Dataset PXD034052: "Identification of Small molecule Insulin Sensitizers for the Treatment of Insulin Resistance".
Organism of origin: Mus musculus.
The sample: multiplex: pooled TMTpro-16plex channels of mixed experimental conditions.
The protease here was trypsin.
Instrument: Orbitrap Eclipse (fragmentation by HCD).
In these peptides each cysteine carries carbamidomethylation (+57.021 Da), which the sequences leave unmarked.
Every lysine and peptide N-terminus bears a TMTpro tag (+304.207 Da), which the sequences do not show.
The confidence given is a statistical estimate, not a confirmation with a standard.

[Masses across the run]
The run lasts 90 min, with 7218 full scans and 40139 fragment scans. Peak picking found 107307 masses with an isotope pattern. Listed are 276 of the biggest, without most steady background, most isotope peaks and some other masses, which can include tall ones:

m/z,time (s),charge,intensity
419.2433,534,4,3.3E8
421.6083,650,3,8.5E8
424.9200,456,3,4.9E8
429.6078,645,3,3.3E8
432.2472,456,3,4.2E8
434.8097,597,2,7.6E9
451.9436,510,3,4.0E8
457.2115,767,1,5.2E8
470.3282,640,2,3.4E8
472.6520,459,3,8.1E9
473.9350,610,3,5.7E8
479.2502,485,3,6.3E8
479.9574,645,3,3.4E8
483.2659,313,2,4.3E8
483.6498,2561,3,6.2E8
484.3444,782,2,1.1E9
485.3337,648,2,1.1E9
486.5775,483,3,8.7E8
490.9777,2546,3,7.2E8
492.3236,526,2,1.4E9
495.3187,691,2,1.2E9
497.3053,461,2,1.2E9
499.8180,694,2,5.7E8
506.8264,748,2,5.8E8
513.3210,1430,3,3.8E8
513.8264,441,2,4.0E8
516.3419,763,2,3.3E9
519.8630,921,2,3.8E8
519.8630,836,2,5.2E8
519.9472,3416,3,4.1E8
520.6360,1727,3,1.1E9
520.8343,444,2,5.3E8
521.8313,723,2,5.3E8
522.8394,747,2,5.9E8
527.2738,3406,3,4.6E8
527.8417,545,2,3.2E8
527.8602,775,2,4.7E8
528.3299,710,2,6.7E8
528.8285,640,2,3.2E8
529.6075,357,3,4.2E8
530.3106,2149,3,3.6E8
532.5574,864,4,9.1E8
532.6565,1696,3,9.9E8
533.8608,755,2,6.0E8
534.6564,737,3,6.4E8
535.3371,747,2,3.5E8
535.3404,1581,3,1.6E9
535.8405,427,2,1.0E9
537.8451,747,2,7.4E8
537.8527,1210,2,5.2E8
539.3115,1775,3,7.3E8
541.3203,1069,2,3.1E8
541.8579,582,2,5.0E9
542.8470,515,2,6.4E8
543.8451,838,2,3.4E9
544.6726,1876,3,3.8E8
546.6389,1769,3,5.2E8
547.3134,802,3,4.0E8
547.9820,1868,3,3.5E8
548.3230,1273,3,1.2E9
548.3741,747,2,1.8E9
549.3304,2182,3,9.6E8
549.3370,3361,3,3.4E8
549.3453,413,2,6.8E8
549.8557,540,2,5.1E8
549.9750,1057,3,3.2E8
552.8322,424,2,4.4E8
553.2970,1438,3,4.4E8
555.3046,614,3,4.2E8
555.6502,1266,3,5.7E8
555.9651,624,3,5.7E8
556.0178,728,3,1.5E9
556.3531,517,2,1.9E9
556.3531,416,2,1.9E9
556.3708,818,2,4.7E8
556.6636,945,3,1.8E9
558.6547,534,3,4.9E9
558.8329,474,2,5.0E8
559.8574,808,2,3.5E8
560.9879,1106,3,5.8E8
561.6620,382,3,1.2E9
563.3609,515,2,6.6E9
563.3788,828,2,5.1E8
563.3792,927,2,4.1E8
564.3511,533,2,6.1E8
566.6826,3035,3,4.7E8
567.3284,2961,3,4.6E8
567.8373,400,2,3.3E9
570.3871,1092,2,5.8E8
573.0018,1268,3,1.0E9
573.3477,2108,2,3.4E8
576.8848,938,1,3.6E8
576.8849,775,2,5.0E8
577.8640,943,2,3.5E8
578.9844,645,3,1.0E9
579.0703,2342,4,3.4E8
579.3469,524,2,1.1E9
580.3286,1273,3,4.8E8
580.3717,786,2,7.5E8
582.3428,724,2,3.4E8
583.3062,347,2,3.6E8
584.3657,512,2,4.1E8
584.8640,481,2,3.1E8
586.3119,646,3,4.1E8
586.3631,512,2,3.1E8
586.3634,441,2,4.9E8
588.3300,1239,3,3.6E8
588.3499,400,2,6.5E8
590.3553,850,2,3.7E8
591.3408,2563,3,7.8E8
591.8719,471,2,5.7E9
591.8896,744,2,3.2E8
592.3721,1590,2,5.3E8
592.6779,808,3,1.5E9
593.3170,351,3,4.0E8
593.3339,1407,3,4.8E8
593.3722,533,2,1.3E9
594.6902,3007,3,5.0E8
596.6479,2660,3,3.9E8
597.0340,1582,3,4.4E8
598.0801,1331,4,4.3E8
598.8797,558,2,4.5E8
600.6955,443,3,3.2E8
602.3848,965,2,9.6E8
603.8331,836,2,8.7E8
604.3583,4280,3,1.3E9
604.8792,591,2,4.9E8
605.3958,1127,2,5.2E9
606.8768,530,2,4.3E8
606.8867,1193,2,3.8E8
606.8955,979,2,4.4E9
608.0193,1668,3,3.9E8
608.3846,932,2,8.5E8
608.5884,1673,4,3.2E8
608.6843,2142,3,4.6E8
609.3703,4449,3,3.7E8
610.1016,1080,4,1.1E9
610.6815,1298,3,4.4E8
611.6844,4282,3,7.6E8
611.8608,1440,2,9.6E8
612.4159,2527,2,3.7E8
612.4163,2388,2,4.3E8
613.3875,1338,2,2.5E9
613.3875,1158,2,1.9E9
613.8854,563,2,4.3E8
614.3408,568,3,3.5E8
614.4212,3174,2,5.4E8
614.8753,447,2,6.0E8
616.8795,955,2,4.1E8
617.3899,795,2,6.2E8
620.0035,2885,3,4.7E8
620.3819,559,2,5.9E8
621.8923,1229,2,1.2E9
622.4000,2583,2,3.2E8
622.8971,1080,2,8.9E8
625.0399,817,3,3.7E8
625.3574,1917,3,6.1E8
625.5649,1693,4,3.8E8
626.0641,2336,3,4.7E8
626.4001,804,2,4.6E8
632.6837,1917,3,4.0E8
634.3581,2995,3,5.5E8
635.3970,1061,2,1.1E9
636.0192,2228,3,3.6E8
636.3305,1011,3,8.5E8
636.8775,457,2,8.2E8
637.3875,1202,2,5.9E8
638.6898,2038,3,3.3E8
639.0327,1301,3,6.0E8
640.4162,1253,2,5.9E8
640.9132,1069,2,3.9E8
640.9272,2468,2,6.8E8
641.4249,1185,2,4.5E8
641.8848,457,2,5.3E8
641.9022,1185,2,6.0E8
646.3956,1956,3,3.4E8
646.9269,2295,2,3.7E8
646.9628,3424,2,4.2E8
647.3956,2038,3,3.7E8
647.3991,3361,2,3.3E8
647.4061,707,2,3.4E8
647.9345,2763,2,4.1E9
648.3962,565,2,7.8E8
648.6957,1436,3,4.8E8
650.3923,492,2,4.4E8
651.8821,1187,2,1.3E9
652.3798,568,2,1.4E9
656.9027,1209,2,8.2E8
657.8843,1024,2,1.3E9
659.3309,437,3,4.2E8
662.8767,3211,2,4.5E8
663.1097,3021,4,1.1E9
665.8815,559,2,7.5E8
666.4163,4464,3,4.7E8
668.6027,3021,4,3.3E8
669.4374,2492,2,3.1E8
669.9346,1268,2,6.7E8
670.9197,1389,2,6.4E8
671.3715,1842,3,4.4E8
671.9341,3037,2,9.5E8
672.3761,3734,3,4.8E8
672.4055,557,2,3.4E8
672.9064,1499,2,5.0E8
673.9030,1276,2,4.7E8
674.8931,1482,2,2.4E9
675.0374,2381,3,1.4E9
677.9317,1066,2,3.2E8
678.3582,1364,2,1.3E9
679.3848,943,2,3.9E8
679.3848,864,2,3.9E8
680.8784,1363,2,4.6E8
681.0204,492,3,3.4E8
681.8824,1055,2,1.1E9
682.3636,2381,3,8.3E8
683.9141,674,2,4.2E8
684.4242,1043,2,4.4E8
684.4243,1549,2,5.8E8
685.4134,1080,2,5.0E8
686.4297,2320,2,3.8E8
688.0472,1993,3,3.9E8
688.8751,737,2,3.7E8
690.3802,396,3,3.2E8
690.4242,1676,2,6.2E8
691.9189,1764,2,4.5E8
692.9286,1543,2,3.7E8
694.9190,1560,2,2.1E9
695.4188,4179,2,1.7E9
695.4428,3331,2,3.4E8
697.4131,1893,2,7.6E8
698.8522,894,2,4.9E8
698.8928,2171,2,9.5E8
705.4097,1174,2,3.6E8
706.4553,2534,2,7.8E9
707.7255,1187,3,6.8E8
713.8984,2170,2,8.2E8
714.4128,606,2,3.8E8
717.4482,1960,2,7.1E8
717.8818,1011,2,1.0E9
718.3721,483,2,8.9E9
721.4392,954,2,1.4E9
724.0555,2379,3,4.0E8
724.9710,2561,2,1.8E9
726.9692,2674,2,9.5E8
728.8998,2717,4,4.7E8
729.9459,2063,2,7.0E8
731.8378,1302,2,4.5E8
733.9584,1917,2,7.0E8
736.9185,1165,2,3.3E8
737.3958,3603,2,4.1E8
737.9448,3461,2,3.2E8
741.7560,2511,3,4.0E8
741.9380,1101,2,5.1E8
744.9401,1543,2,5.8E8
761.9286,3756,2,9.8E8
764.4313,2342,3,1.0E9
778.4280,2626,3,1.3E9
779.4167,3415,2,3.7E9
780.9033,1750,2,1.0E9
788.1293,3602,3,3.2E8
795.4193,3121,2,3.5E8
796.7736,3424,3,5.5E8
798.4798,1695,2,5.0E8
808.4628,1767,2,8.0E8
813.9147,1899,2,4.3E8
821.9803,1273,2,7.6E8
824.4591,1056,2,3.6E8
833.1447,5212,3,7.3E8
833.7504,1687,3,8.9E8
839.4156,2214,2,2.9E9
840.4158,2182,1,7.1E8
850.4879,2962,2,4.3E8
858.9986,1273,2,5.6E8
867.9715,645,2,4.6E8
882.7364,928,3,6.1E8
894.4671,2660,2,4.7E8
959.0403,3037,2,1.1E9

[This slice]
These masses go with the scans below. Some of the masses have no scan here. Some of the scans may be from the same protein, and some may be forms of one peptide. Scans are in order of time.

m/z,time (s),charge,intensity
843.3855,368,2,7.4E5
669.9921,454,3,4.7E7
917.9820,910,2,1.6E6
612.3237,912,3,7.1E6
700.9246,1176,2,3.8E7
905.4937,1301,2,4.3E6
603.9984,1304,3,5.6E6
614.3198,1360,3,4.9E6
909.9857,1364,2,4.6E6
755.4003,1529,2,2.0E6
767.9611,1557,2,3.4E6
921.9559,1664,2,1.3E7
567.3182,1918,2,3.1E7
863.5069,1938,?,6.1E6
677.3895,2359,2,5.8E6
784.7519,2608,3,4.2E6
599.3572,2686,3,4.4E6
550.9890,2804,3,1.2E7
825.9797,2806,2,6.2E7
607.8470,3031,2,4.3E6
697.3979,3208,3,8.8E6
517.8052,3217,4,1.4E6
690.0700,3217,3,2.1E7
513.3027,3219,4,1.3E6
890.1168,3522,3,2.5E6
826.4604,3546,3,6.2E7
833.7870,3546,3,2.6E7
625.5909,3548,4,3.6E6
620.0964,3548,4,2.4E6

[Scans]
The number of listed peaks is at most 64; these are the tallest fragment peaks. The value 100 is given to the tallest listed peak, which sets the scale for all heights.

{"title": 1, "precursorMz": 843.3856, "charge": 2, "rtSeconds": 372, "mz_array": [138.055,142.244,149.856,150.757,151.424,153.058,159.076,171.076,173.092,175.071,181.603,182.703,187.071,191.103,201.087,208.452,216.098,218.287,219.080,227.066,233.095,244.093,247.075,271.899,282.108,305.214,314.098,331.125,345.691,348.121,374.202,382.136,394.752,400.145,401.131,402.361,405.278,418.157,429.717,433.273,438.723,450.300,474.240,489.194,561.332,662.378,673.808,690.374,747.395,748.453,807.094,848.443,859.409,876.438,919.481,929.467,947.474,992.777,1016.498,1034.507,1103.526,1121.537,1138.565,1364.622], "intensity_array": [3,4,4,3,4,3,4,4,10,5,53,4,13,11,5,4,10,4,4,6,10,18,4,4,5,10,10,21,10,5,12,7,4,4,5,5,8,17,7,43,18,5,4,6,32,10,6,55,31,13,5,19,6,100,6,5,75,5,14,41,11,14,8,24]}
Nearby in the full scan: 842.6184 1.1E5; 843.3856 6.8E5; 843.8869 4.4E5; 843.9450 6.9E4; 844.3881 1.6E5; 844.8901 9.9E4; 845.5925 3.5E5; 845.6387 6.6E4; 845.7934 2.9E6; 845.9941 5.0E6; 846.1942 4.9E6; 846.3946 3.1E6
Likeliest peptide: QQEGEASSQDMTA
P(correct): 0.99
Protein: Filamin-C (Flnc, Q8VHX6)
Fragment assignments: 159.08 is internal-AS, 173.09 is y2-H2O, 175.07 is internal-SS, 187.07 is internal-EG, 191.10 is y2, 201.09 is internal-EA, 216.10 is internal-SQ, 219.08 is internal-DM-CO, 233.10 is internal-MT, 244.09 is internal-QD, 247.08 is internal-DM, 305.21 is whole tag, 331.13 is internal-SQD, 348.12 is internal-DMT, 405.28 is a1, 418.16 is internal-SSQD, 433.27 is b1, 561.33 is b2, 662.38 is a3, 690.37 is b3, 747.40 is b4, 848.44 is a5, 859.41 is b5-NH3, 876.44 is b5, 919.48 is a6, 929.47 is b6-H2O, 947.47 is b6, 1016.50 is b7-H2O, 1034.51 is b7, 1103.53 is b8-H2O, 1121.54 is b8, 1364.62 is b10

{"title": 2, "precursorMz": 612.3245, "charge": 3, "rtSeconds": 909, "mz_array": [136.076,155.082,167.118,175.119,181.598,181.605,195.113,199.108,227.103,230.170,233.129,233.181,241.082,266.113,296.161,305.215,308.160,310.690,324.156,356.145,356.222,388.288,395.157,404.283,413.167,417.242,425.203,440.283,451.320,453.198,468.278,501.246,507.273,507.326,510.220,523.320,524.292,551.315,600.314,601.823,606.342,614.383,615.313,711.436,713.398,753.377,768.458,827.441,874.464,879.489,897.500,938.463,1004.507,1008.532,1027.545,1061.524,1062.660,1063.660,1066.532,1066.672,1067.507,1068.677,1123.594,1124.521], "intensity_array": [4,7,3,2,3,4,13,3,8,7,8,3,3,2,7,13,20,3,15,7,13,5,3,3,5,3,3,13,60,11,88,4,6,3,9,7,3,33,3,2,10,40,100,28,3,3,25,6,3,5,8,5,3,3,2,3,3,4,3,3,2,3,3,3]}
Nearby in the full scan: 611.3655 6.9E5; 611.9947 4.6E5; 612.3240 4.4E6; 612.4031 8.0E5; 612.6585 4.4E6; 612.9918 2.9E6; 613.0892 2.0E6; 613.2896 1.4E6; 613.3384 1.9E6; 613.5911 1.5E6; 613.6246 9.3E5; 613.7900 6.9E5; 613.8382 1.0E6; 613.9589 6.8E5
Likeliest peptide: YM[Oxidation]PPEEGPYK
P(correct): 0.99
Protein: Filamin-C (Flnc, Q8VHX6)
Fragment assignments: 136.08 is Y immonium, 155.08 is internal-GP, 167.12 is internal-PP-CO, 195.11 is internal-PP, 199.11 is internal-PE-CO, 227.10 is internal-PE, 305.22 is whole tag, 324.16 is internal-PPE, 356.15 is internal-PEE, 356.22 is y3^2+, 413.17 is internal-PEEG, 440.28 is a1, 451.32 is y1, 453.20 is internal-PPEE, 468.28 is b1, 510.22 is internal-PPEEG, 551.32 is b2-CH4SO, 601.82 is y8-H2O^2+, 614.38 is y2, 615.31 is b2, 711.44 is y3, 768.46 is y4, 874.46 is b5-CH4SO, 879.49 is y5-H2O, 897.50 is y5, 938.46 is b5, 1008.53 is y6-H2O, 1067.51 is b6, 1123.59 is y7, 1124.52 is b7

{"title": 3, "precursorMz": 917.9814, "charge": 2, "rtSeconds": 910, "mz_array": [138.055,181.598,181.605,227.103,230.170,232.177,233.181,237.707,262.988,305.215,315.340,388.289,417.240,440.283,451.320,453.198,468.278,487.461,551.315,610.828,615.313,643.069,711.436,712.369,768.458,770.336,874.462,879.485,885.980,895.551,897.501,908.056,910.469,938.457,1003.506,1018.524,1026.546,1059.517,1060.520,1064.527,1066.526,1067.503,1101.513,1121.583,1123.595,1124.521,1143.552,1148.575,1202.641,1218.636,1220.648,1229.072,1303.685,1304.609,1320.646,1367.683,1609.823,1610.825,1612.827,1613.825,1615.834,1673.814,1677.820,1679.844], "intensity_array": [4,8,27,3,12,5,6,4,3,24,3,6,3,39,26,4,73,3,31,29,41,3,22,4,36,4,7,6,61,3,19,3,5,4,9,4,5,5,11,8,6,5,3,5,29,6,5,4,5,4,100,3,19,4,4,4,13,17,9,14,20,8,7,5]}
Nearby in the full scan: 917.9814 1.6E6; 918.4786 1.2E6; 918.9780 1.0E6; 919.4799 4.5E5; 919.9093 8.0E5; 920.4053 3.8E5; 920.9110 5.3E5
The same neutral mass as scan 2, in a different charge state and at about the same time. Shared peaks include that scan's b5, b6, b7, y1, y3, y4, y5 and y7.
Likeliest peptide: YM[Oxidation]PPEEGPYK
P(correct): 0.99
Protein: Filamin-C (Flnc, Q8VHX6)
Fragment assignments: 227.10 is internal-PE, 305.22 is whole tag, 440.28 is a1, 451.32 is y1, 453.20 is internal-PPEE, 468.28 is b1, 551.32 is b2-CH4SO, 610.83 is y8^2+, 615.31 is b2, 711.44 is y3, 712.37 is b3, 768.46 is y4, 874.46 is b5-CH4SO, 879.49 is y5-H2O, 885.98 is precursor-CH4SO^2+, 897.50 is y5, 910.47 is a5, 938.46 is b5, 1003.51 is b6-CH4SO, 1026.55 is y6, 1067.50 is b6, 1123.60 is y7, 1124.52 is b7, 1202.64 is y8-H2O, 1220.65 is y8, 1303.69 is y9-CH4SO, 1320.65 is b9-CH4SO, 1367.68 is y9

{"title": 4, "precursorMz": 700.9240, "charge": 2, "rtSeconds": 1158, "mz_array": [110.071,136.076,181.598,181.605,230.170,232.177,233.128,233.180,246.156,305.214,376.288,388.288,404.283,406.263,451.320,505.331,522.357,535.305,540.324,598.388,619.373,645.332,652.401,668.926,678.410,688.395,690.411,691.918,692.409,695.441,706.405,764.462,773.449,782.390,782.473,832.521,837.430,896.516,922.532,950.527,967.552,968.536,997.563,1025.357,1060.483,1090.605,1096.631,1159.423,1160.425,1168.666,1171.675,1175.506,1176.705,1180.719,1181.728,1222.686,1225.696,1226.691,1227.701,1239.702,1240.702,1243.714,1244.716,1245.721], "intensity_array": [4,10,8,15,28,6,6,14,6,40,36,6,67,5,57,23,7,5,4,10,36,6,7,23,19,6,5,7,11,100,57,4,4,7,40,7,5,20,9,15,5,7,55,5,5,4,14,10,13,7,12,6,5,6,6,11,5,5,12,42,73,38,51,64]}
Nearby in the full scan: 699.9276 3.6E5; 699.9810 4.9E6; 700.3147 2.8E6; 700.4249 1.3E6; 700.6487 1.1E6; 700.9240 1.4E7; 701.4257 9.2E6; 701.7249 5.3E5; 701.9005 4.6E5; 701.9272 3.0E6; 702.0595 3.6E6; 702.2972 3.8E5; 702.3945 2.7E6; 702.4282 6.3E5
Likeliest peptide: VTNSPFK
P(correct): 0.99
Protein: Filamin-C (Flnc, Q8VHX6)
Fragment assignments: 305.21 is whole tag, 376.29 is a1, 404.28 is b1, 451.32 is y1, 505.33 is b2, 598.39 is y2, 619.37 is b3, 678.41 is y3-NH3, 688.40 is b4-H2O, 691.92 is precursor-H2O^2+, 692.41 is precursor-NH3^2+, 695.44 is y3, 706.41 is b4, 764.46 is y4-H2O, 782.47 is y4, 896.52 is y5, 922.53 is a6, 950.53 is b6, 997.56 is y6

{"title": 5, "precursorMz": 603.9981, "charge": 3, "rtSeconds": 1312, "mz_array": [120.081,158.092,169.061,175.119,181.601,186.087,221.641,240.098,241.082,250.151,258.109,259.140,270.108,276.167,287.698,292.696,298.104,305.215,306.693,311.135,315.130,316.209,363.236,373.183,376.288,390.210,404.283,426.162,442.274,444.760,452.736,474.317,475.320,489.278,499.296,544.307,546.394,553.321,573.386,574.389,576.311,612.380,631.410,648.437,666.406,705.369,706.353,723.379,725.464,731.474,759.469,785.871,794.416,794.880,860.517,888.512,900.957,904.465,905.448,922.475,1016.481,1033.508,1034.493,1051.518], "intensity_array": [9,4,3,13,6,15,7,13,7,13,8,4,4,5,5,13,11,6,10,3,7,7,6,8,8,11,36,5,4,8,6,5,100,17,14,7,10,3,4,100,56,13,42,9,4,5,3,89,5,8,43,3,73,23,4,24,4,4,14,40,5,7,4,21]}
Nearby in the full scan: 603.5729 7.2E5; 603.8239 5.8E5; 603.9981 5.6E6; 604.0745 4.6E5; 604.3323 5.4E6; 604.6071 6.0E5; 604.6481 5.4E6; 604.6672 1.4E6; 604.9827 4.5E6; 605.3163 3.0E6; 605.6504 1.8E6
Likeliest peptide: VAVGQEQAFSVNTR
P(correct): 0.99
Protein: Filamin-C (Flnc, Q8VHX6)
Fragment assignments: 120.08 is F immonium, 158.09 is y1-NH3, 175.12 is y1, 186.09 is internal-GQ, 240.10 is internal-QE-H2O, 258.11 is internal-QE, 259.14 is y2-NH3, 276.17 is y2, 305.22 is whole tag, 315.13 is internal-GQE, 373.18 is y3-NH3, 376.29 is a1, 390.21 is y3, 404.28 is b1, 452.74 is y8-H2O^2+, 475.32 is b2, 489.28 is y4, 546.39 is a3, 574.39 is b3, 576.31 is y5, 631.41 is b4, 705.37 is y6-H2O, 706.35 is y6-NH3, 723.38 is y6, 731.47 is a5, 759.47 is b5, 794.42 is y7, 860.52 is a6, 888.51 is b6, 904.47 is y8-H2O, 905.45 is y8-NH3, 922.48 is y8, 1033.51 is y9-H2O, 1034.49 is y9-NH3, 1051.52 is y9

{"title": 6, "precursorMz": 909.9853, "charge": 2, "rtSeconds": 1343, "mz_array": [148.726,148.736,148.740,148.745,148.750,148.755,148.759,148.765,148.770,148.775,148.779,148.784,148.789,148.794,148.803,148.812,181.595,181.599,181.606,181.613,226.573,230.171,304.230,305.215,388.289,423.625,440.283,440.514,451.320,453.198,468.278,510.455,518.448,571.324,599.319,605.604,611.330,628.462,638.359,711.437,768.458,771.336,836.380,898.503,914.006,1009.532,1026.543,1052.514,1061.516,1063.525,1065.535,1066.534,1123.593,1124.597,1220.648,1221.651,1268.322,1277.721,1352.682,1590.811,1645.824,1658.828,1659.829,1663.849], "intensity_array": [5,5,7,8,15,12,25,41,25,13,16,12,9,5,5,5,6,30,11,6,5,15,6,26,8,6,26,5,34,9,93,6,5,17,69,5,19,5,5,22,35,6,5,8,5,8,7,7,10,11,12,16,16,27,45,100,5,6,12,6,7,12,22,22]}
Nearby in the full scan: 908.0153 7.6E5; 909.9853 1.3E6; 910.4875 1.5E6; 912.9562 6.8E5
Relative to scan 3, this peptide measures about 15.99 Da lighter. Recurring here: that scan's b1, y1, y3, y4, y6, y7 and y8. Shifted by that mass: scan 3's b2 to 599.32.
Likeliest peptide: YMPPEEGPYK
P(correct): 0.99
Protein: Filamin-C (Flnc, Q8VHX6)
Fragment assignments: 305.22 is whole tag, 440.28 is a1, 451.32 is y1, 453.20 is internal-PPEE, 468.28 is b1, 571.32 is a2, 599.32 is b2, 711.44 is y3, 768.46 is y4, 1026.54 is y6, 1123.59 is y7, 1220.65 is y8

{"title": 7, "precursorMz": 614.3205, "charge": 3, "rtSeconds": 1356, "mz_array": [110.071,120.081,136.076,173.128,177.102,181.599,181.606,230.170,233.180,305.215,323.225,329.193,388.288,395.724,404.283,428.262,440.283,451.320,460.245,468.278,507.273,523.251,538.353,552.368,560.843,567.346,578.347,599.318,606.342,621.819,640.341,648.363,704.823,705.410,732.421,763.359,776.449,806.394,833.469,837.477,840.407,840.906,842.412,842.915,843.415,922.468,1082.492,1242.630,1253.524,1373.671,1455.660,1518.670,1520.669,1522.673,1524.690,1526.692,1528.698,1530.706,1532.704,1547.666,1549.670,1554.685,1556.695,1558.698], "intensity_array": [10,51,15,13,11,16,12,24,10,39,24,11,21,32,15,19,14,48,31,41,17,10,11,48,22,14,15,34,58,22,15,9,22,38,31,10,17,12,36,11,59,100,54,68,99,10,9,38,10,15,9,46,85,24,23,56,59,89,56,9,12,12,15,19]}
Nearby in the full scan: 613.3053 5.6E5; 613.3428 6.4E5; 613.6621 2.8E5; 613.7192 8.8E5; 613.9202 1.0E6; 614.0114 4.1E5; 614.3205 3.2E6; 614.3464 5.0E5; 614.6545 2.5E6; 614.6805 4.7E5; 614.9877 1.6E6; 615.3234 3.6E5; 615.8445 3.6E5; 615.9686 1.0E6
Likeliest peptide: no confident match

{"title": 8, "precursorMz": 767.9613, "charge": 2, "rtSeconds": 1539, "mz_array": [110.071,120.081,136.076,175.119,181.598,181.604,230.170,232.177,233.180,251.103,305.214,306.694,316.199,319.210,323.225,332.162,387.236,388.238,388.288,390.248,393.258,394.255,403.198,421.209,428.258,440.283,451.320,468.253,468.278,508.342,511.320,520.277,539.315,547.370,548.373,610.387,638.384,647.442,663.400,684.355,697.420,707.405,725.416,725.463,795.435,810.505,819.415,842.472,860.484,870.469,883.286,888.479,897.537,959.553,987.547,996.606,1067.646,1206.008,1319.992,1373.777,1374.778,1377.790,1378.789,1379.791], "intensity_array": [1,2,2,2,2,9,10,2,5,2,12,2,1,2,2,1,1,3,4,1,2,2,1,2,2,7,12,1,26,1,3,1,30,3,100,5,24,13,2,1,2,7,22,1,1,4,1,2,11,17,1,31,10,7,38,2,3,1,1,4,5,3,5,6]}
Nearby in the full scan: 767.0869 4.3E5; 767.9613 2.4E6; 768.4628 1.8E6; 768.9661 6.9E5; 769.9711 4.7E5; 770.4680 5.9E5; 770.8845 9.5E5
Likeliest peptide: YAVSYVPK
P(correct): 0.99
Protein: Filamin-C (Flnc, Q8VHX6)
Fragment assignments: 136.08 is Y immonium, 251.10 is internal-SY, 305.21 is whole tag, 421.21 is internal-AVSY, 440.28 is a1, 451.32 is y1, 468.28 is b1, 511.32 is a2, 539.32 is b2, 548.37 is y2, 610.39 is a3, 638.38 is b3, 647.44 is y3, 697.42 is a4, 707.41 is b4-H2O, 725.42 is b4, 810.51 is y4, 860.48 is a5, 870.47 is b5-H2O, 888.48 is b5, 897.54 is y5, 959.55 is a6, 987.55 is b6, 996.61 is y6, 1067.65 is y7

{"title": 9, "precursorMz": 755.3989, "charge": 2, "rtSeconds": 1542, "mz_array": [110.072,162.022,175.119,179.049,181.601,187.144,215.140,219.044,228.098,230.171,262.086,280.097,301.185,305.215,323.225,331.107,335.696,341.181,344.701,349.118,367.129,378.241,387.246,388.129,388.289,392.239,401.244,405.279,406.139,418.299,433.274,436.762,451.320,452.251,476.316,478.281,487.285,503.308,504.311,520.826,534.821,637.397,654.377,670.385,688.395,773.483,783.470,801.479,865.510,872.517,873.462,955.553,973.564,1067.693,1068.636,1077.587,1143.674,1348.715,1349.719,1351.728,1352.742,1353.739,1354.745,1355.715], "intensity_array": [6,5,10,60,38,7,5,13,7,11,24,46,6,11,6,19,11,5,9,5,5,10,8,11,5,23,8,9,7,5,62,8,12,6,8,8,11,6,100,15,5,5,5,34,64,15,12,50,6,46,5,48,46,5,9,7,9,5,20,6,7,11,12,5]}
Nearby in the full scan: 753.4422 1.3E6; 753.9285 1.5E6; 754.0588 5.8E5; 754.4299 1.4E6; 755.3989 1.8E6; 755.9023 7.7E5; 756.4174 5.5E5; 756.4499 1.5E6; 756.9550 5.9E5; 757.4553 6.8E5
Likeliest peptide: QAPSIATIGSTC
P(correct): 0.99
Protein: Filamin-C (Flnc, Q8VHX6)
Fragment assignments: 179.05 is y1, 187.14 is internal-TI-CO, 215.14 is internal-TI, 262.09 is y2-H2O, 280.10 is y2, 305.22 is whole tag, 349.12 is y3-H2O, 367.13 is y3, 405.28 is a1, 406.14 is y4-H2O, 433.27 is b1, 476.32 is a2, 487.29 is b2-NH3, 504.31 is b2, 670.39 is b4-H2O, 688.40 is b4, 773.48 is a5, 783.47 is b5-H2O, 801.48 is b5, 872.52 is b6, 955.55 is b7-H2O, 973.56 is b7, 1068.64 is b8-H2O, 1143.67 is b9

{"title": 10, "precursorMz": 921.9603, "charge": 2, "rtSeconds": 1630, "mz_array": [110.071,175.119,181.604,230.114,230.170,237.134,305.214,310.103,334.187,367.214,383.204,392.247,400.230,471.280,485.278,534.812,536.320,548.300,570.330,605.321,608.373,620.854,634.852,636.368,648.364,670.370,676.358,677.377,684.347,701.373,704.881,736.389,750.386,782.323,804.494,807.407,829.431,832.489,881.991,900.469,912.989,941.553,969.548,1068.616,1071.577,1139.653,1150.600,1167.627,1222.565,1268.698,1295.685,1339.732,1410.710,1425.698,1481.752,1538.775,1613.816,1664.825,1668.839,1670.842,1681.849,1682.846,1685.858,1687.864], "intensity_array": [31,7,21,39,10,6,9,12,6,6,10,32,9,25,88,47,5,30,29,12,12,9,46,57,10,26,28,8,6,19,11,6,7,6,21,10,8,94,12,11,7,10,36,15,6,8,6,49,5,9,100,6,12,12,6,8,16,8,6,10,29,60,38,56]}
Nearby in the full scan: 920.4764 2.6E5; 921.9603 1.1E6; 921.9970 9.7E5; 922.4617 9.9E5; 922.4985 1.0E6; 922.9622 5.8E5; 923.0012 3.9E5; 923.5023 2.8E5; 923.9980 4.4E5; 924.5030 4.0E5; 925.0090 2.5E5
Likeliest peptide: SPFPVHVAEACNPN
P(correct): 0.99
Protein: Filamin-C (Flnc, Q8VHX6)
Fragment assignments: 110.07 is H immonium, 230.11 is y2, 237.13 is internal-VH, 305.21 is whole tag, 334.19 is internal-PVH, 392.25 is b1, 534.81 is b7^2+, 570.33 is b8^2+, 608.37 is a3, 634.85 is b9^2+, 636.37 is b3, 670.37 is b10^2+, 677.38 is internal-PFPVHV, 750.39 is b11^2+, 804.49 is a5, 807.41 is b12^2+, 832.49 is b5, 941.55 is a6, 969.55 is b6, 1068.62 is b7, 1139.65 is b8, 1268.70 is b9, 1339.73 is b10, 1481.75 is b11-H2O, 1613.82 is b12

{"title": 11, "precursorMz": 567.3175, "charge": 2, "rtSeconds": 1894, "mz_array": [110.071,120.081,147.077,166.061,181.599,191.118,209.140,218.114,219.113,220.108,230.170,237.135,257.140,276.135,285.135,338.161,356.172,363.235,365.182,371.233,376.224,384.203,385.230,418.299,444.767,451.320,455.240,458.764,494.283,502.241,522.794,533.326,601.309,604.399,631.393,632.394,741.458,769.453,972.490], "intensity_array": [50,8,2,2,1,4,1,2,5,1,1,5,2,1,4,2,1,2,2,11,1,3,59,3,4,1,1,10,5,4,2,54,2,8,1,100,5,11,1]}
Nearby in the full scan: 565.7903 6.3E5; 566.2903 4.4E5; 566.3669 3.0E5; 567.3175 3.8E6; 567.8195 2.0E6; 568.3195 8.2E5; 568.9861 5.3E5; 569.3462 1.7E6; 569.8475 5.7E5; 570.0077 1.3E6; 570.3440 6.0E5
Likeliest peptide: LDVHFAGA
P(correct): 0.99
Protein: Filamin-C (Flnc, Q8VHX6)
Fragment assignments: 110.07 is H immonium, 120.08 is F immonium, 147.08 is y2, 191.12 is internal-FA-CO, 209.14 is internal-VH-CO, 218.11 is y3, 219.11 is internal-FA, 237.14 is internal-VH, 257.14 is internal-HF-CO, 276.14 is internal-FAG, 285.14 is internal-HF, 356.17 is internal-HFA, 365.18 is y4, 376.22 is b4-H2O^2+, 384.20 is internal-VHF, 385.23 is b4^2+, 418.30 is b1, 455.24 is internal-VHFA, 458.76 is b5^2+, 494.28 is b6^2+, 502.24 is y5, 522.79 is b7^2+, 533.33 is b2, 601.31 is y6, 604.40 is a3, 632.39 is b3, 741.46 is a4, 769.45 is b4

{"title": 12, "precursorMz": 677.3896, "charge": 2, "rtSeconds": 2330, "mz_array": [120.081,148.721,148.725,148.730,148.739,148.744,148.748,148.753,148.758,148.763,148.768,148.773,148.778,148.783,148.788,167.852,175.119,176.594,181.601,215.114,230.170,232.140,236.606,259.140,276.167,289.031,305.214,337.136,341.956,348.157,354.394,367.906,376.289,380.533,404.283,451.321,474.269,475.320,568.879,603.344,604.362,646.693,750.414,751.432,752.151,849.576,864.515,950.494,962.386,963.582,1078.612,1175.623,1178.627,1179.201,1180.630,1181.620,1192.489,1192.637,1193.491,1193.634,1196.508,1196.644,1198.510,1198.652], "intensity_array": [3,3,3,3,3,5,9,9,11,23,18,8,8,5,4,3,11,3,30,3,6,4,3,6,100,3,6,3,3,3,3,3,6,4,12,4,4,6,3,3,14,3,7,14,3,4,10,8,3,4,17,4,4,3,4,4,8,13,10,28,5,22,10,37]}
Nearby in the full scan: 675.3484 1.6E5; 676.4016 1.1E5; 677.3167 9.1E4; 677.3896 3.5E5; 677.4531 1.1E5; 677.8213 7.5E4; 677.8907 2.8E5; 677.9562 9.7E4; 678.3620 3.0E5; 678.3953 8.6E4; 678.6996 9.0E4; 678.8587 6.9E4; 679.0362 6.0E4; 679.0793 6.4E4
Likeliest peptide: VAEFIVDTR
P(correct): 0.99
Protein: Filamin-C (Flnc, Q8VHX6)
Fragment assignments: 120.08 is F immonium, 175.12 is y1, 259.14 is y2-NH3, 276.17 is y2, 305.21 is whole tag, 348.16 is internal-AEF, 376.29 is a1, 404.28 is b1, 475.32 is b2, 603.34 is y5, 604.36 is b3, 750.41 is y6, 751.43 is b4, 864.52 is b5, 950.49 is y8, 963.58 is b6, 1078.61 is b7

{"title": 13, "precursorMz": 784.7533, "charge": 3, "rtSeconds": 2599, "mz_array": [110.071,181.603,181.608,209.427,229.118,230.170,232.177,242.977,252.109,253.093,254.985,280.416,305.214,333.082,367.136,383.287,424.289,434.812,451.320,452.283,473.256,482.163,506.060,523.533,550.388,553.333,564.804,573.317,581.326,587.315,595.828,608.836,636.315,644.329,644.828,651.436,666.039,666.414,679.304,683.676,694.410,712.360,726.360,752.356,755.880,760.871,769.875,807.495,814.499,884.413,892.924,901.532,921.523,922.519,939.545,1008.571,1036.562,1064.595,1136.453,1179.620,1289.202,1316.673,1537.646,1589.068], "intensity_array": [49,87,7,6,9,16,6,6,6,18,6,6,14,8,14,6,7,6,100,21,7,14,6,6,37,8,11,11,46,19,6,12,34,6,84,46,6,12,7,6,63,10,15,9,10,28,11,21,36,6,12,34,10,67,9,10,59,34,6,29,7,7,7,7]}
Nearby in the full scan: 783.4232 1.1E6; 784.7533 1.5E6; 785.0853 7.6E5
Likeliest peptide: FEIIDNHDYSYTVK
P(correct): 0.99
Protein: Filamin-C (Flnc, Q8VHX6)
Fragment assignments: 110.07 is H immonium, 229.12 is internal-ID, 252.11 is internal-NH, 253.09 is internal-HD, 305.21 is whole tag, 367.14 is internal-DNH, 424.29 is a1, 451.32 is y1, 452.28 is b1, 482.16 is internal-DNHD, 550.39 is y2, 553.33 is a2, 581.33 is b2, 587.32 is b7^2+, 636.32 is b8-NH3^2+, 644.83 is b8^2+, 651.44 is y3, 666.41 is a3, 694.41 is b3, 726.36 is b9^2+, 760.87 is b10-H2O^2+, 769.88 is b10^2+, 807.50 is b4, 814.50 is y4, 892.92 is b12-H2O^2+, 901.53 is y5, 922.52 is b5, 1008.57 is a6, 1036.56 is b6, 1064.60 is y6, 1179.62 is y7, 1316.67 is y8

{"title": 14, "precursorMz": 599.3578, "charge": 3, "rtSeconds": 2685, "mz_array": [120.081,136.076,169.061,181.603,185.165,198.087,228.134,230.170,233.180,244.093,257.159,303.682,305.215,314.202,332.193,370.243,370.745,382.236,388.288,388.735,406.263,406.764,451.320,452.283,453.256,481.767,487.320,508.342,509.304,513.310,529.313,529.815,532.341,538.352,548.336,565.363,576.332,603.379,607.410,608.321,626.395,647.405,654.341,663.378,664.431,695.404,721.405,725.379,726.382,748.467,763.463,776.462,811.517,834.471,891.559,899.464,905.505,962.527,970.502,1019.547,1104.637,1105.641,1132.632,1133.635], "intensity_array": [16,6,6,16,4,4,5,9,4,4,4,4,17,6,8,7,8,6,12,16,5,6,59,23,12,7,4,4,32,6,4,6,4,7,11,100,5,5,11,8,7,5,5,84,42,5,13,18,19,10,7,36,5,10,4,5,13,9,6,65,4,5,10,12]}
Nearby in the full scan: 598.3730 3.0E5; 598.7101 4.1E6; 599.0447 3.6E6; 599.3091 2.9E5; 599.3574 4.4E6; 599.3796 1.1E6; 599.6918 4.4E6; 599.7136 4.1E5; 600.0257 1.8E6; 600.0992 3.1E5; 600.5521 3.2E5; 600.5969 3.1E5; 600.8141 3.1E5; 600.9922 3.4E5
Likeliest peptide: FGPGLEGGLVNK
P(correct): 0.99
Protein: Filamin-C (Flnc, Q8VHX6)
Fragment assignments: 120.08 is F immonium, 228.13 is internal-GGL, 244.09 is internal-EGG, 305.22 is whole tag, 451.32 is y1, 452.28 is b1, 509.30 is b2, 548.34 is y2-NH3, 565.36 is y2, 647.41 is y3-NH3, 663.38 is b4, 664.43 is y3, 748.47 is a5, 776.46 is b5, 891.56 is y6, 905.51 is b6, 962.53 is b7, 1019.55 is b8, 1104.64 is a9, 1105.64 is a9 iso1, 1132.63 is b9, 1133.64 is b9 iso1

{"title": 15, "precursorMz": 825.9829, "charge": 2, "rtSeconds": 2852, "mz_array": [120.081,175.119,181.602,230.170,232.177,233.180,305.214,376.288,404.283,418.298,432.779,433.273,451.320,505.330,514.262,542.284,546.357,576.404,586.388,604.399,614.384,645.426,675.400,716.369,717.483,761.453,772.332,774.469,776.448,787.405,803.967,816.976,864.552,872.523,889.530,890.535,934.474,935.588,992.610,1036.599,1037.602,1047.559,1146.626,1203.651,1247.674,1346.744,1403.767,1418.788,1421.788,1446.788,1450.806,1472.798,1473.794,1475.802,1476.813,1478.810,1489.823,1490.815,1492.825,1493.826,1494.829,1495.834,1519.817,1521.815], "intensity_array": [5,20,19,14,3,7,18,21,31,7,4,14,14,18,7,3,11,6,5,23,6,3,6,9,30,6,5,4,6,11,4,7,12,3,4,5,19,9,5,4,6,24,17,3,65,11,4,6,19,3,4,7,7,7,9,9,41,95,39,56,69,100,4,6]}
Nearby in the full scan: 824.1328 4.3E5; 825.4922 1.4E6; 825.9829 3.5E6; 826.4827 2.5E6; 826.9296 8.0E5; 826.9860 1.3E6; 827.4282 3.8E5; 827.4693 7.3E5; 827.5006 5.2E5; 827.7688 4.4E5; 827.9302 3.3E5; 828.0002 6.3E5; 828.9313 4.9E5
Likeliest peptide: VTVLFAGQNIER
P(correct): 0.99
Protein: Filamin-C (Flnc, Q8VHX6)
Fragment assignments: 120.08 is F immonium, 175.12 is y1, 305.21 is whole tag, 376.29 is a1, 404.28 is b1, 505.33 is b2, 514.26 is y4-NH3, 576.40 is a3, 586.39 is b3-H2O, 604.40 is b3, 716.37 is y6, 717.48 is b4, 787.41 is y7, 816.98 is precursor-H2O^2+, 864.55 is b5, 934.47 is y8, 935.59 is b6, 992.61 is b7, 1047.56 is y9, 1146.63 is y10, 1247.67 is y11

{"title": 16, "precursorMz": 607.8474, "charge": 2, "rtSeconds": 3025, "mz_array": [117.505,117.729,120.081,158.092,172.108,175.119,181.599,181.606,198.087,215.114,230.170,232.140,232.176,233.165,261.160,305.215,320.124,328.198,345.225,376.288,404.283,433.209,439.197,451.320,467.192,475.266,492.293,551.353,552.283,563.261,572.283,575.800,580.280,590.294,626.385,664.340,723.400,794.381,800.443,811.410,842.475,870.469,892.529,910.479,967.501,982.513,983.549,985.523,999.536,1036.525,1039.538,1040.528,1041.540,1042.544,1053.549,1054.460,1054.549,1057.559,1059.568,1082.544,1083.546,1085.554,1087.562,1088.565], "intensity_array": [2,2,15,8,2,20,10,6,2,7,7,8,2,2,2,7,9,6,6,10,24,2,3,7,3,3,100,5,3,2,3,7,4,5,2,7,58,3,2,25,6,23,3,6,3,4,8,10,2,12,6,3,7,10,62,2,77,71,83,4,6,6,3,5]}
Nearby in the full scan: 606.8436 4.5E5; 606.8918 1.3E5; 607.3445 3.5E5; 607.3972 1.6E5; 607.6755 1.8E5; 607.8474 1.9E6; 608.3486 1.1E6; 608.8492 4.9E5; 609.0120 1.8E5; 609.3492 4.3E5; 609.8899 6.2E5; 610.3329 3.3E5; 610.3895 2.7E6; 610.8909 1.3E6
Likeliest peptide: VFGDFLGR
P(correct): 0.99
Protein: Filamin-C (Flnc, Q8VHX6)
Fragment assignments: 120.08 is F immonium, 158.09 is y1-NH3, 175.12 is y1, 215.11 is y2-NH3, 232.14 is y2, 233.17 is internal-FL-CO, 261.16 is internal-FL, 305.22 is whole tag, 320.12 is internal-FGD, 328.20 is y3-NH3, 345.23 is y3, 376.29 is a1, 404.28 is b1, 433.21 is internal-GDFL, 467.19 is internal-FGDF, 475.27 is y4-NH3, 492.29 is y4, 551.35 is b2, 590.29 is y5-NH3, 664.34 is y6, 723.40 is b4, 794.38 is y7-NH3, 811.41 is y7, 842.48 is a5, 870.47 is b5, 983.55 is b6

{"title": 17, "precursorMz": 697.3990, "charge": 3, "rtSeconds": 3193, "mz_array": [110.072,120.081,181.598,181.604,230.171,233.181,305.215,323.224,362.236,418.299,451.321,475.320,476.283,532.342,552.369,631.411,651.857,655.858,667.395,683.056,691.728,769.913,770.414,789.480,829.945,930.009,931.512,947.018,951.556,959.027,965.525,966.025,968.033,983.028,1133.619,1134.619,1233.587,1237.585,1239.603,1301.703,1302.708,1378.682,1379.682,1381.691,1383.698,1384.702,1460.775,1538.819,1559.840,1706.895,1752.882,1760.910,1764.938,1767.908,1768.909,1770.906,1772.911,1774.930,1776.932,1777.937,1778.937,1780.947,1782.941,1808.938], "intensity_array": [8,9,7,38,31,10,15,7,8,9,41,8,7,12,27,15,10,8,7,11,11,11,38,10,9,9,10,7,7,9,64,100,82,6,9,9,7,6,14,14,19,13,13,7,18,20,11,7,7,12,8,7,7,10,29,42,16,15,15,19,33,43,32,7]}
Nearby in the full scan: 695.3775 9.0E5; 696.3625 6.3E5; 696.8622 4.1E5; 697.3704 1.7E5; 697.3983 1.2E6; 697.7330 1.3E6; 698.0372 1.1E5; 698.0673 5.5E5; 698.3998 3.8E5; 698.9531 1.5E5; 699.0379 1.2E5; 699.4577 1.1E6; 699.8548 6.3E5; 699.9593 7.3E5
Likeliest peptide: GGLVGTPAPFSIDTK, carrying a sodium ion in place of a proton (+21.982 Da) at an undetermined site
P(correct): 0.40
Protein: Filamin-C (Flnc, Q8VHX6), if the peptide is right
Fragment assignments: 120.08 is F immonium, 305.22 is whole tag, 362.24 is b1, 451.32 is y1, 532.34 is b3, 552.37 is y2, 631.41 is b4, 691.73 is precursor-NH3^3+, 789.48 is b6, 1133.62 is y7, 1134.62 is y7 iso1, 1301.70 is y9, 1302.71 is y9 iso1, 1538.82 is b13

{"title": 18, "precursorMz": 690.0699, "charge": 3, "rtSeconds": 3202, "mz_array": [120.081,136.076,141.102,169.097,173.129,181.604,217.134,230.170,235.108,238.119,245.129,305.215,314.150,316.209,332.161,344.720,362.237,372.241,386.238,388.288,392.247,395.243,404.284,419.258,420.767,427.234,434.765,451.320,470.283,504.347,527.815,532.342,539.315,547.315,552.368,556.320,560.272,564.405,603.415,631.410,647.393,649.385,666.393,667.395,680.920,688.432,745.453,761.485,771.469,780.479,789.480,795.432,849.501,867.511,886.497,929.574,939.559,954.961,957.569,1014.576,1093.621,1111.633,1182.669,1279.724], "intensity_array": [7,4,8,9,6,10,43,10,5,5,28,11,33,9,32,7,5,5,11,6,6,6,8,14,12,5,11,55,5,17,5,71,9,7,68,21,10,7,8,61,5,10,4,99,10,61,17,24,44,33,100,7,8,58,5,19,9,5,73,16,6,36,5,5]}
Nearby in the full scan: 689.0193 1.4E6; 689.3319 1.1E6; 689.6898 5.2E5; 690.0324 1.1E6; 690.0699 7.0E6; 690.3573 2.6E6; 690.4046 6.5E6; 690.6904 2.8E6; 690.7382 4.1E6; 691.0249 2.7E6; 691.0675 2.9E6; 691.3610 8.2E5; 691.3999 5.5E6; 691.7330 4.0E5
Likeliest peptide: GGLVGTPAPFSIDTK
P(correct): 0.99
Protein: Filamin-C (Flnc, Q8VHX6)
Fragment assignments: 120.08 is F immonium, 141.10 is internal-PA-CO, 169.10 is internal-PA, 217.13 is internal-PF-CO, 235.11 is internal-FS, 245.13 is internal-PF, 305.22 is whole tag, 314.15 is internal-PFS-H2O, 332.16 is internal-PFS, 362.24 is b1, 419.26 is b2, 451.32 is y1, 504.35 is a3, 532.34 is b3, 547.32 is y7-H2O^2+, 552.37 is y2, 556.32 is y7^2+, 560.27 is internal-PFSID, 603.42 is a4, 631.41 is b4, 649.39 is y3-H2O, 667.40 is y3, 688.43 is b5, 761.49 is a6, 771.47 is b6-H2O, 780.48 is y4, 789.48 is b6, 849.50 is y5-H2O, 867.51 is y5, 929.57 is a8, 939.56 is b8-H2O, 957.57 is b8, 1014.58 is y6, 1093.62 is y7-H2O, 1111.63 is y7, 1182.67 is y8, 1279.72 is y9

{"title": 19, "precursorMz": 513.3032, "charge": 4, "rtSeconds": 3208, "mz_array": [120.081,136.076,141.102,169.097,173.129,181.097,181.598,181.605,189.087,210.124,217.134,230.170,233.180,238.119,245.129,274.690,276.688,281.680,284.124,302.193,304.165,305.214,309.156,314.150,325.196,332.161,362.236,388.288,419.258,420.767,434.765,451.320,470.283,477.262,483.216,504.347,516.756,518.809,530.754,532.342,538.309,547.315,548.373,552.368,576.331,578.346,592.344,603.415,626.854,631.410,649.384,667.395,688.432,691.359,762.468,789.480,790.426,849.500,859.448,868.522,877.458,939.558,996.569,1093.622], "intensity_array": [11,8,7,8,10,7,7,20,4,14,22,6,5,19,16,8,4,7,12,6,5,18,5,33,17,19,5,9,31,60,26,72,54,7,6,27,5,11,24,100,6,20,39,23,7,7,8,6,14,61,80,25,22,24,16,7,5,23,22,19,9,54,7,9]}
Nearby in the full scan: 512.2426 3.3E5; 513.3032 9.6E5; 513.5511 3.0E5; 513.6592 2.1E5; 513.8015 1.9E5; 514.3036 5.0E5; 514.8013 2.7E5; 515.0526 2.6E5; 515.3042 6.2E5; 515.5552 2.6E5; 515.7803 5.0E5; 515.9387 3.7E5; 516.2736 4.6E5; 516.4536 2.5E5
Against scan 18, this peptide measures about 18.00 Da lighter. Shared peaks include that scan's b1, b2, b3, b4, b5, b6, y1 and y2. Moved by the same mass: that scan's y3 to 649.38, y4 to 762.47, y5 to 849.50, y6 to 996.57, y7 to 1093.62.
Likeliest peptide: GGLVGTPAPFSID[Dehydrated]TK
P(correct): 0.85
Protein: Filamin-C (Flnc, Q8VHX6)
Fragment assignments: 120.08 is F immonium, 141.10 is internal-PA-CO, 169.10 is internal-PA, 217.13 is internal-PF-CO, 245.13 is internal-PF, 276.69 is y2^2+, 305.21 is whole tag, 314.15 is internal-PFS-H2O, 325.20 is y3^2+, 332.16 is internal-PFS, 362.24 is b1, 419.26 is b2, 451.32 is y1, 504.35 is a3, 532.34 is b3, 538.31 is y7-H2O^2+, 547.32 is y7^2+, 552.37 is y2, 603.42 is a4, 631.41 is b4, 649.38 is y3, 688.43 is b5, 762.47 is y4, 789.48 is b6, 849.50 is y5, 868.52 is b7-H2O, 939.56 is b8-H2O, 996.57 is y6, 1093.62 is y7

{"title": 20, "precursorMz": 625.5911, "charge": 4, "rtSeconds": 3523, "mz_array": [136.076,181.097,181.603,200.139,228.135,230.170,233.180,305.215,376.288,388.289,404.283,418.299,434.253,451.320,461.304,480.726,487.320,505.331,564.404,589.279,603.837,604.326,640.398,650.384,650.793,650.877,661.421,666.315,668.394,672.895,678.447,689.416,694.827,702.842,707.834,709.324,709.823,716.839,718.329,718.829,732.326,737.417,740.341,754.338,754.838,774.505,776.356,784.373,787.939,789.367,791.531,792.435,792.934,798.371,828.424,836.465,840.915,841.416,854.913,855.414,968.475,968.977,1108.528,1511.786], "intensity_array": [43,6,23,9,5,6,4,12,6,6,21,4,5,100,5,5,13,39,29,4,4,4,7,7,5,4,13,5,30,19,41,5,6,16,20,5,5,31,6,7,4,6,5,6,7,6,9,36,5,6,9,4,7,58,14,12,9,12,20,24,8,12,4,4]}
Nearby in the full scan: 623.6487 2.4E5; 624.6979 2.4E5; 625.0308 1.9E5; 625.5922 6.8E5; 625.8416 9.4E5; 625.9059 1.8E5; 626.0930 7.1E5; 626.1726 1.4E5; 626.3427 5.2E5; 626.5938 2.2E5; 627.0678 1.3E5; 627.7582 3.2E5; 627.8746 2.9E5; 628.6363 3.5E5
Likeliest peptide: VTYCPTEPGTYIINIK plus a sodium ion in place of a proton (+21.982 Da), site not determined
P(correct): 0.90
Protein: Filamin-C (Flnc, Q8VHX6)
Fragment assignments: 136.08 is Y immonium, 200.14 is internal-IN-CO, 228.14 is internal-IN, 305.22 is whole tag, 376.29 is a1, 404.28 is b1, 451.32 is y1, 487.32 is b2-H2O, 505.33 is b2, 564.40 is y2, 640.40 is a3, 650.38 is b3-H2O, 661.42 is y3-NH3, 668.39 is b3, 678.45 is y3, 737.42 is y10^2+, 774.51 is y4-NH3, 787.94 is y11^2+, 791.53 is y4, 828.42 is b4, 836.47 is y12^2+

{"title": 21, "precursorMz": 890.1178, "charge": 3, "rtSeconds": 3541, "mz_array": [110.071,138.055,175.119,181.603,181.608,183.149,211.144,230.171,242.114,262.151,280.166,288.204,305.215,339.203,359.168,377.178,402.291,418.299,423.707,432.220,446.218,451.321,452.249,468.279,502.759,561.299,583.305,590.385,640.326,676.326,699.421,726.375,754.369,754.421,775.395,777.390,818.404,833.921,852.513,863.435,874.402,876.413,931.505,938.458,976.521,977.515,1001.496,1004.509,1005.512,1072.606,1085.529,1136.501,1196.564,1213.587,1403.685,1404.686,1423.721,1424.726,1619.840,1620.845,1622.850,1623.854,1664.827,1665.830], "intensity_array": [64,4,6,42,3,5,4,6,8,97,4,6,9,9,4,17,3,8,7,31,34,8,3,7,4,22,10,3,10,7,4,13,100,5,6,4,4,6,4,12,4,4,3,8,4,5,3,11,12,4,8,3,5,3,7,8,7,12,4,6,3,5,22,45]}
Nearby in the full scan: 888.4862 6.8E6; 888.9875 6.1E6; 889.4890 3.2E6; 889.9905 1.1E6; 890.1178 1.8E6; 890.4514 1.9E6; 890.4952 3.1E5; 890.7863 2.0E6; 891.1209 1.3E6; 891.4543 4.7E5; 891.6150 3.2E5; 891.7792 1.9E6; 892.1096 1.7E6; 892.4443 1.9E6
Likeliest peptide: YDGNHIPGSPLQFYVDAIN[Deamidated]SR
P(correct): 0.99
Protein: Filamin-C (Flnc, Q8VHX6)
Fragment assignments: 110.07 is H immonium, 175.12 is y1, 183.15 is internal-IP-CO, 211.14 is internal-IP, 242.11 is internal-PGS, 262.15 is y2, 305.22 is whole tag, 339.20 is internal-PLQ, 359.17 is y3-H2O, 377.18 is y3, 446.22 is b5^2+, 452.25 is internal-PGSPL, 468.28 is b1, 502.76 is b6^2+, 561.30 is y5, 583.31 is b2, 640.33 is b3, 676.33 is y6, 726.38 is a4, 754.37 is b4, 775.40 is y7, 874.40 is b5-NH3, 938.46 is y8, 976.52 is a6, 1004.51 is b6, 1005.51 is b6 iso1, 1085.53 is y9, 1196.56 is y10-NH3, 1213.59 is y10, 1423.72 is y12, 1664.83 is y15

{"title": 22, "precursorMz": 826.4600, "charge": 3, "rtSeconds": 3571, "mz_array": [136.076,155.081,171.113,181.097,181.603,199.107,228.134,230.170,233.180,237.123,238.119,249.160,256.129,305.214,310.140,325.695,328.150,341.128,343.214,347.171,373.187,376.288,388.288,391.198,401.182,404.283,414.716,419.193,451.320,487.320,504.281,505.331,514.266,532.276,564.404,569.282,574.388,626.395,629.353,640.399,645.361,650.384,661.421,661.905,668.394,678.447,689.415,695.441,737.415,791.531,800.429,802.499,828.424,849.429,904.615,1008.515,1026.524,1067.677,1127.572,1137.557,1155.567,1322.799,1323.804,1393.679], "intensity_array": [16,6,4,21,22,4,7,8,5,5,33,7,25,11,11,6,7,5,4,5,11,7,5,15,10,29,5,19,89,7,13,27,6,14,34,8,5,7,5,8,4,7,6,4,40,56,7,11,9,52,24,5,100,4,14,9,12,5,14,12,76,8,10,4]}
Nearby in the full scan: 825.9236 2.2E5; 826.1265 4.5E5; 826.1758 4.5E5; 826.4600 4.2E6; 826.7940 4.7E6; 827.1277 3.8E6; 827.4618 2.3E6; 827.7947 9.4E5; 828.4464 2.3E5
Compared with scan 20, the neutral mass is about 21.98 Da lighter. Recurring here: that scan's b1, b2, b3, b4, y1, y2, y3 and y4.
Likeliest peptide: VTYCPTEPGTYIINIK
P(correct): 0.99
Protein: Filamin-C (Flnc, Q8VHX6)
Fragment assignments: 136.08 is Y immonium, 155.08 is internal-PG, 171.11 is internal-PT-CO, 181.10 is internal-PT-H2O, 199.11 is internal-PT, 228.13 is internal-IN, 238.12 is internal-PGT-H2O, 256.13 is internal-PGT, 305.21 is whole tag, 310.14 is internal-PTE-H2O, 328.15 is internal-PTE, 376.29 is a1, 404.28 is b1, 419.19 is internal-PGTY, 451.32 is y1, 487.32 is b2-H2O, 504.28 is internal-YIIN, 505.33 is b2, 532.28 is internal-PGTYI, 564.40 is y2, 640.40 is a3, 645.36 is internal-PGTYII, 650.38 is b3-H2O, 661.42 is y3-NH3, 661.91 is y9^2+, 668.39 is b3, 678.45 is y3, 791.53 is y4, 800.43 is a4, 828.42 is b4, 904.62 is y5, 1008.52 is b6-H2O, 1026.52 is b6, 1067.68 is y6, 1127.57 is a7, 1137.56 is b7-H2O, 1155.57 is b7, 1322.80 is y9, 1323.80 is y9 iso1

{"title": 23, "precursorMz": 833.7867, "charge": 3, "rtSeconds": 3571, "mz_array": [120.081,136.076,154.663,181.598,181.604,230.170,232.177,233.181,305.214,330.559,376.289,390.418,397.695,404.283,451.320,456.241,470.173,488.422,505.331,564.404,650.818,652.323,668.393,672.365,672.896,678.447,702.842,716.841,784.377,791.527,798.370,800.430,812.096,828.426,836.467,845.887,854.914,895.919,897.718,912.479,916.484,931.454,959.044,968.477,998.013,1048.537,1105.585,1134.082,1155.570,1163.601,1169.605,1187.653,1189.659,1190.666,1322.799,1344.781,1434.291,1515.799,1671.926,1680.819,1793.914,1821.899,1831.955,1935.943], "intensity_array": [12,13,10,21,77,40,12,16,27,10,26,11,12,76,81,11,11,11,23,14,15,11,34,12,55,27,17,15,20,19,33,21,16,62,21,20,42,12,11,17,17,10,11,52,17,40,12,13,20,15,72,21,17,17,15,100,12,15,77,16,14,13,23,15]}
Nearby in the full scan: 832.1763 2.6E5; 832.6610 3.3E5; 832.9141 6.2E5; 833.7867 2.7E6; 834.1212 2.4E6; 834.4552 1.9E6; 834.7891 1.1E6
Likeliest peptide: no reliable match

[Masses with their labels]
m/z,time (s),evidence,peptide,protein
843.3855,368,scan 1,QQEGEASSQDMTA,Flnc
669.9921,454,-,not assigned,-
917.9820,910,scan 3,YM[Oxidation]PPEEGPYK,Flnc
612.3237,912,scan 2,YM[Oxidation]PPEEGPYK,Flnc
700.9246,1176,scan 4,VTNSPFK,Flnc
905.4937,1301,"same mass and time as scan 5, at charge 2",VAVGQEQAFSVNTR,Flnc
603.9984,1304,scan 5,VAVGQEQAFSVNTR,Flnc
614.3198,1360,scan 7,not assigned,-
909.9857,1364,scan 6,YMPPEEGPYK,Flnc
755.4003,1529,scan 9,QAPSIATIGSTC,Flnc
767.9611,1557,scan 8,YAVSYVPK,Flnc
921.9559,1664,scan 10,SPFPVHVAEACNPN,Flnc
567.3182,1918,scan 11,LDVHFAGA,Flnc
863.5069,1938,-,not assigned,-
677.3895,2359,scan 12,VAEFIVDTR,Flnc
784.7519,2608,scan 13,FEIIDNHDYSYTVK,Flnc
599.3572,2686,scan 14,FGPGLEGGLVNK,Flnc
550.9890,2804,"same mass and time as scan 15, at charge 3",VTVLFAGQNIER,Flnc
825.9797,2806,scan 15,VTVLFAGQNIER,Flnc
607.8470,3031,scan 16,VFGDFLGR,Flnc
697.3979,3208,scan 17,"GGLVGTPAPFSIDTK and a sodium ion in place of a proton (+21.982 Da), position not fixed by the fragments (only a guess)","Flnc, if the peptide is right"
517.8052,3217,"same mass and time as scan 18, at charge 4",GGLVGTPAPFSIDTK,Flnc
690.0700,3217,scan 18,GGLVGTPAPFSIDTK,Flnc
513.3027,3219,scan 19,GGLVGTPAPFSID[Dehydrated]TK,Flnc
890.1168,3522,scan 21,YDGNHIPGSPLQFYVDAIN[Deamidated]SR,Flnc
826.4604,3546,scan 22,VTYCPTEPGTYIINIK,Flnc
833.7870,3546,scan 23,not assigned,-
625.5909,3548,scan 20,"VTYCPTEPGTYIINIK and a sodium ion in place of a proton (+21.982 Da), position not fixed by the fragments",Flnc
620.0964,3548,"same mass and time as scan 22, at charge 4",VTYCPTEPGTYIINIK,Flnc

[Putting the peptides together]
- Scans 1, 2, 3, 4, 5, 6, 8, 9, 10, 11, 12, 13, 14, 15, 16, 18, 19, 20, 21 and 22: 16 peptides of Filamin-C (Flnc, Q8VHX6). These scans cover residues 337-344, 351-362, 463-476, 903-910, 919-932, 979-992, 1029-1038, 1075-1089, 1357-1368, 1841-1861, 2025-2031, 2060-2068, 2099-2114, 2144-2155, 2222-2229 and 2241-2253 of its 2726 residues. Scan 17 may belong here too.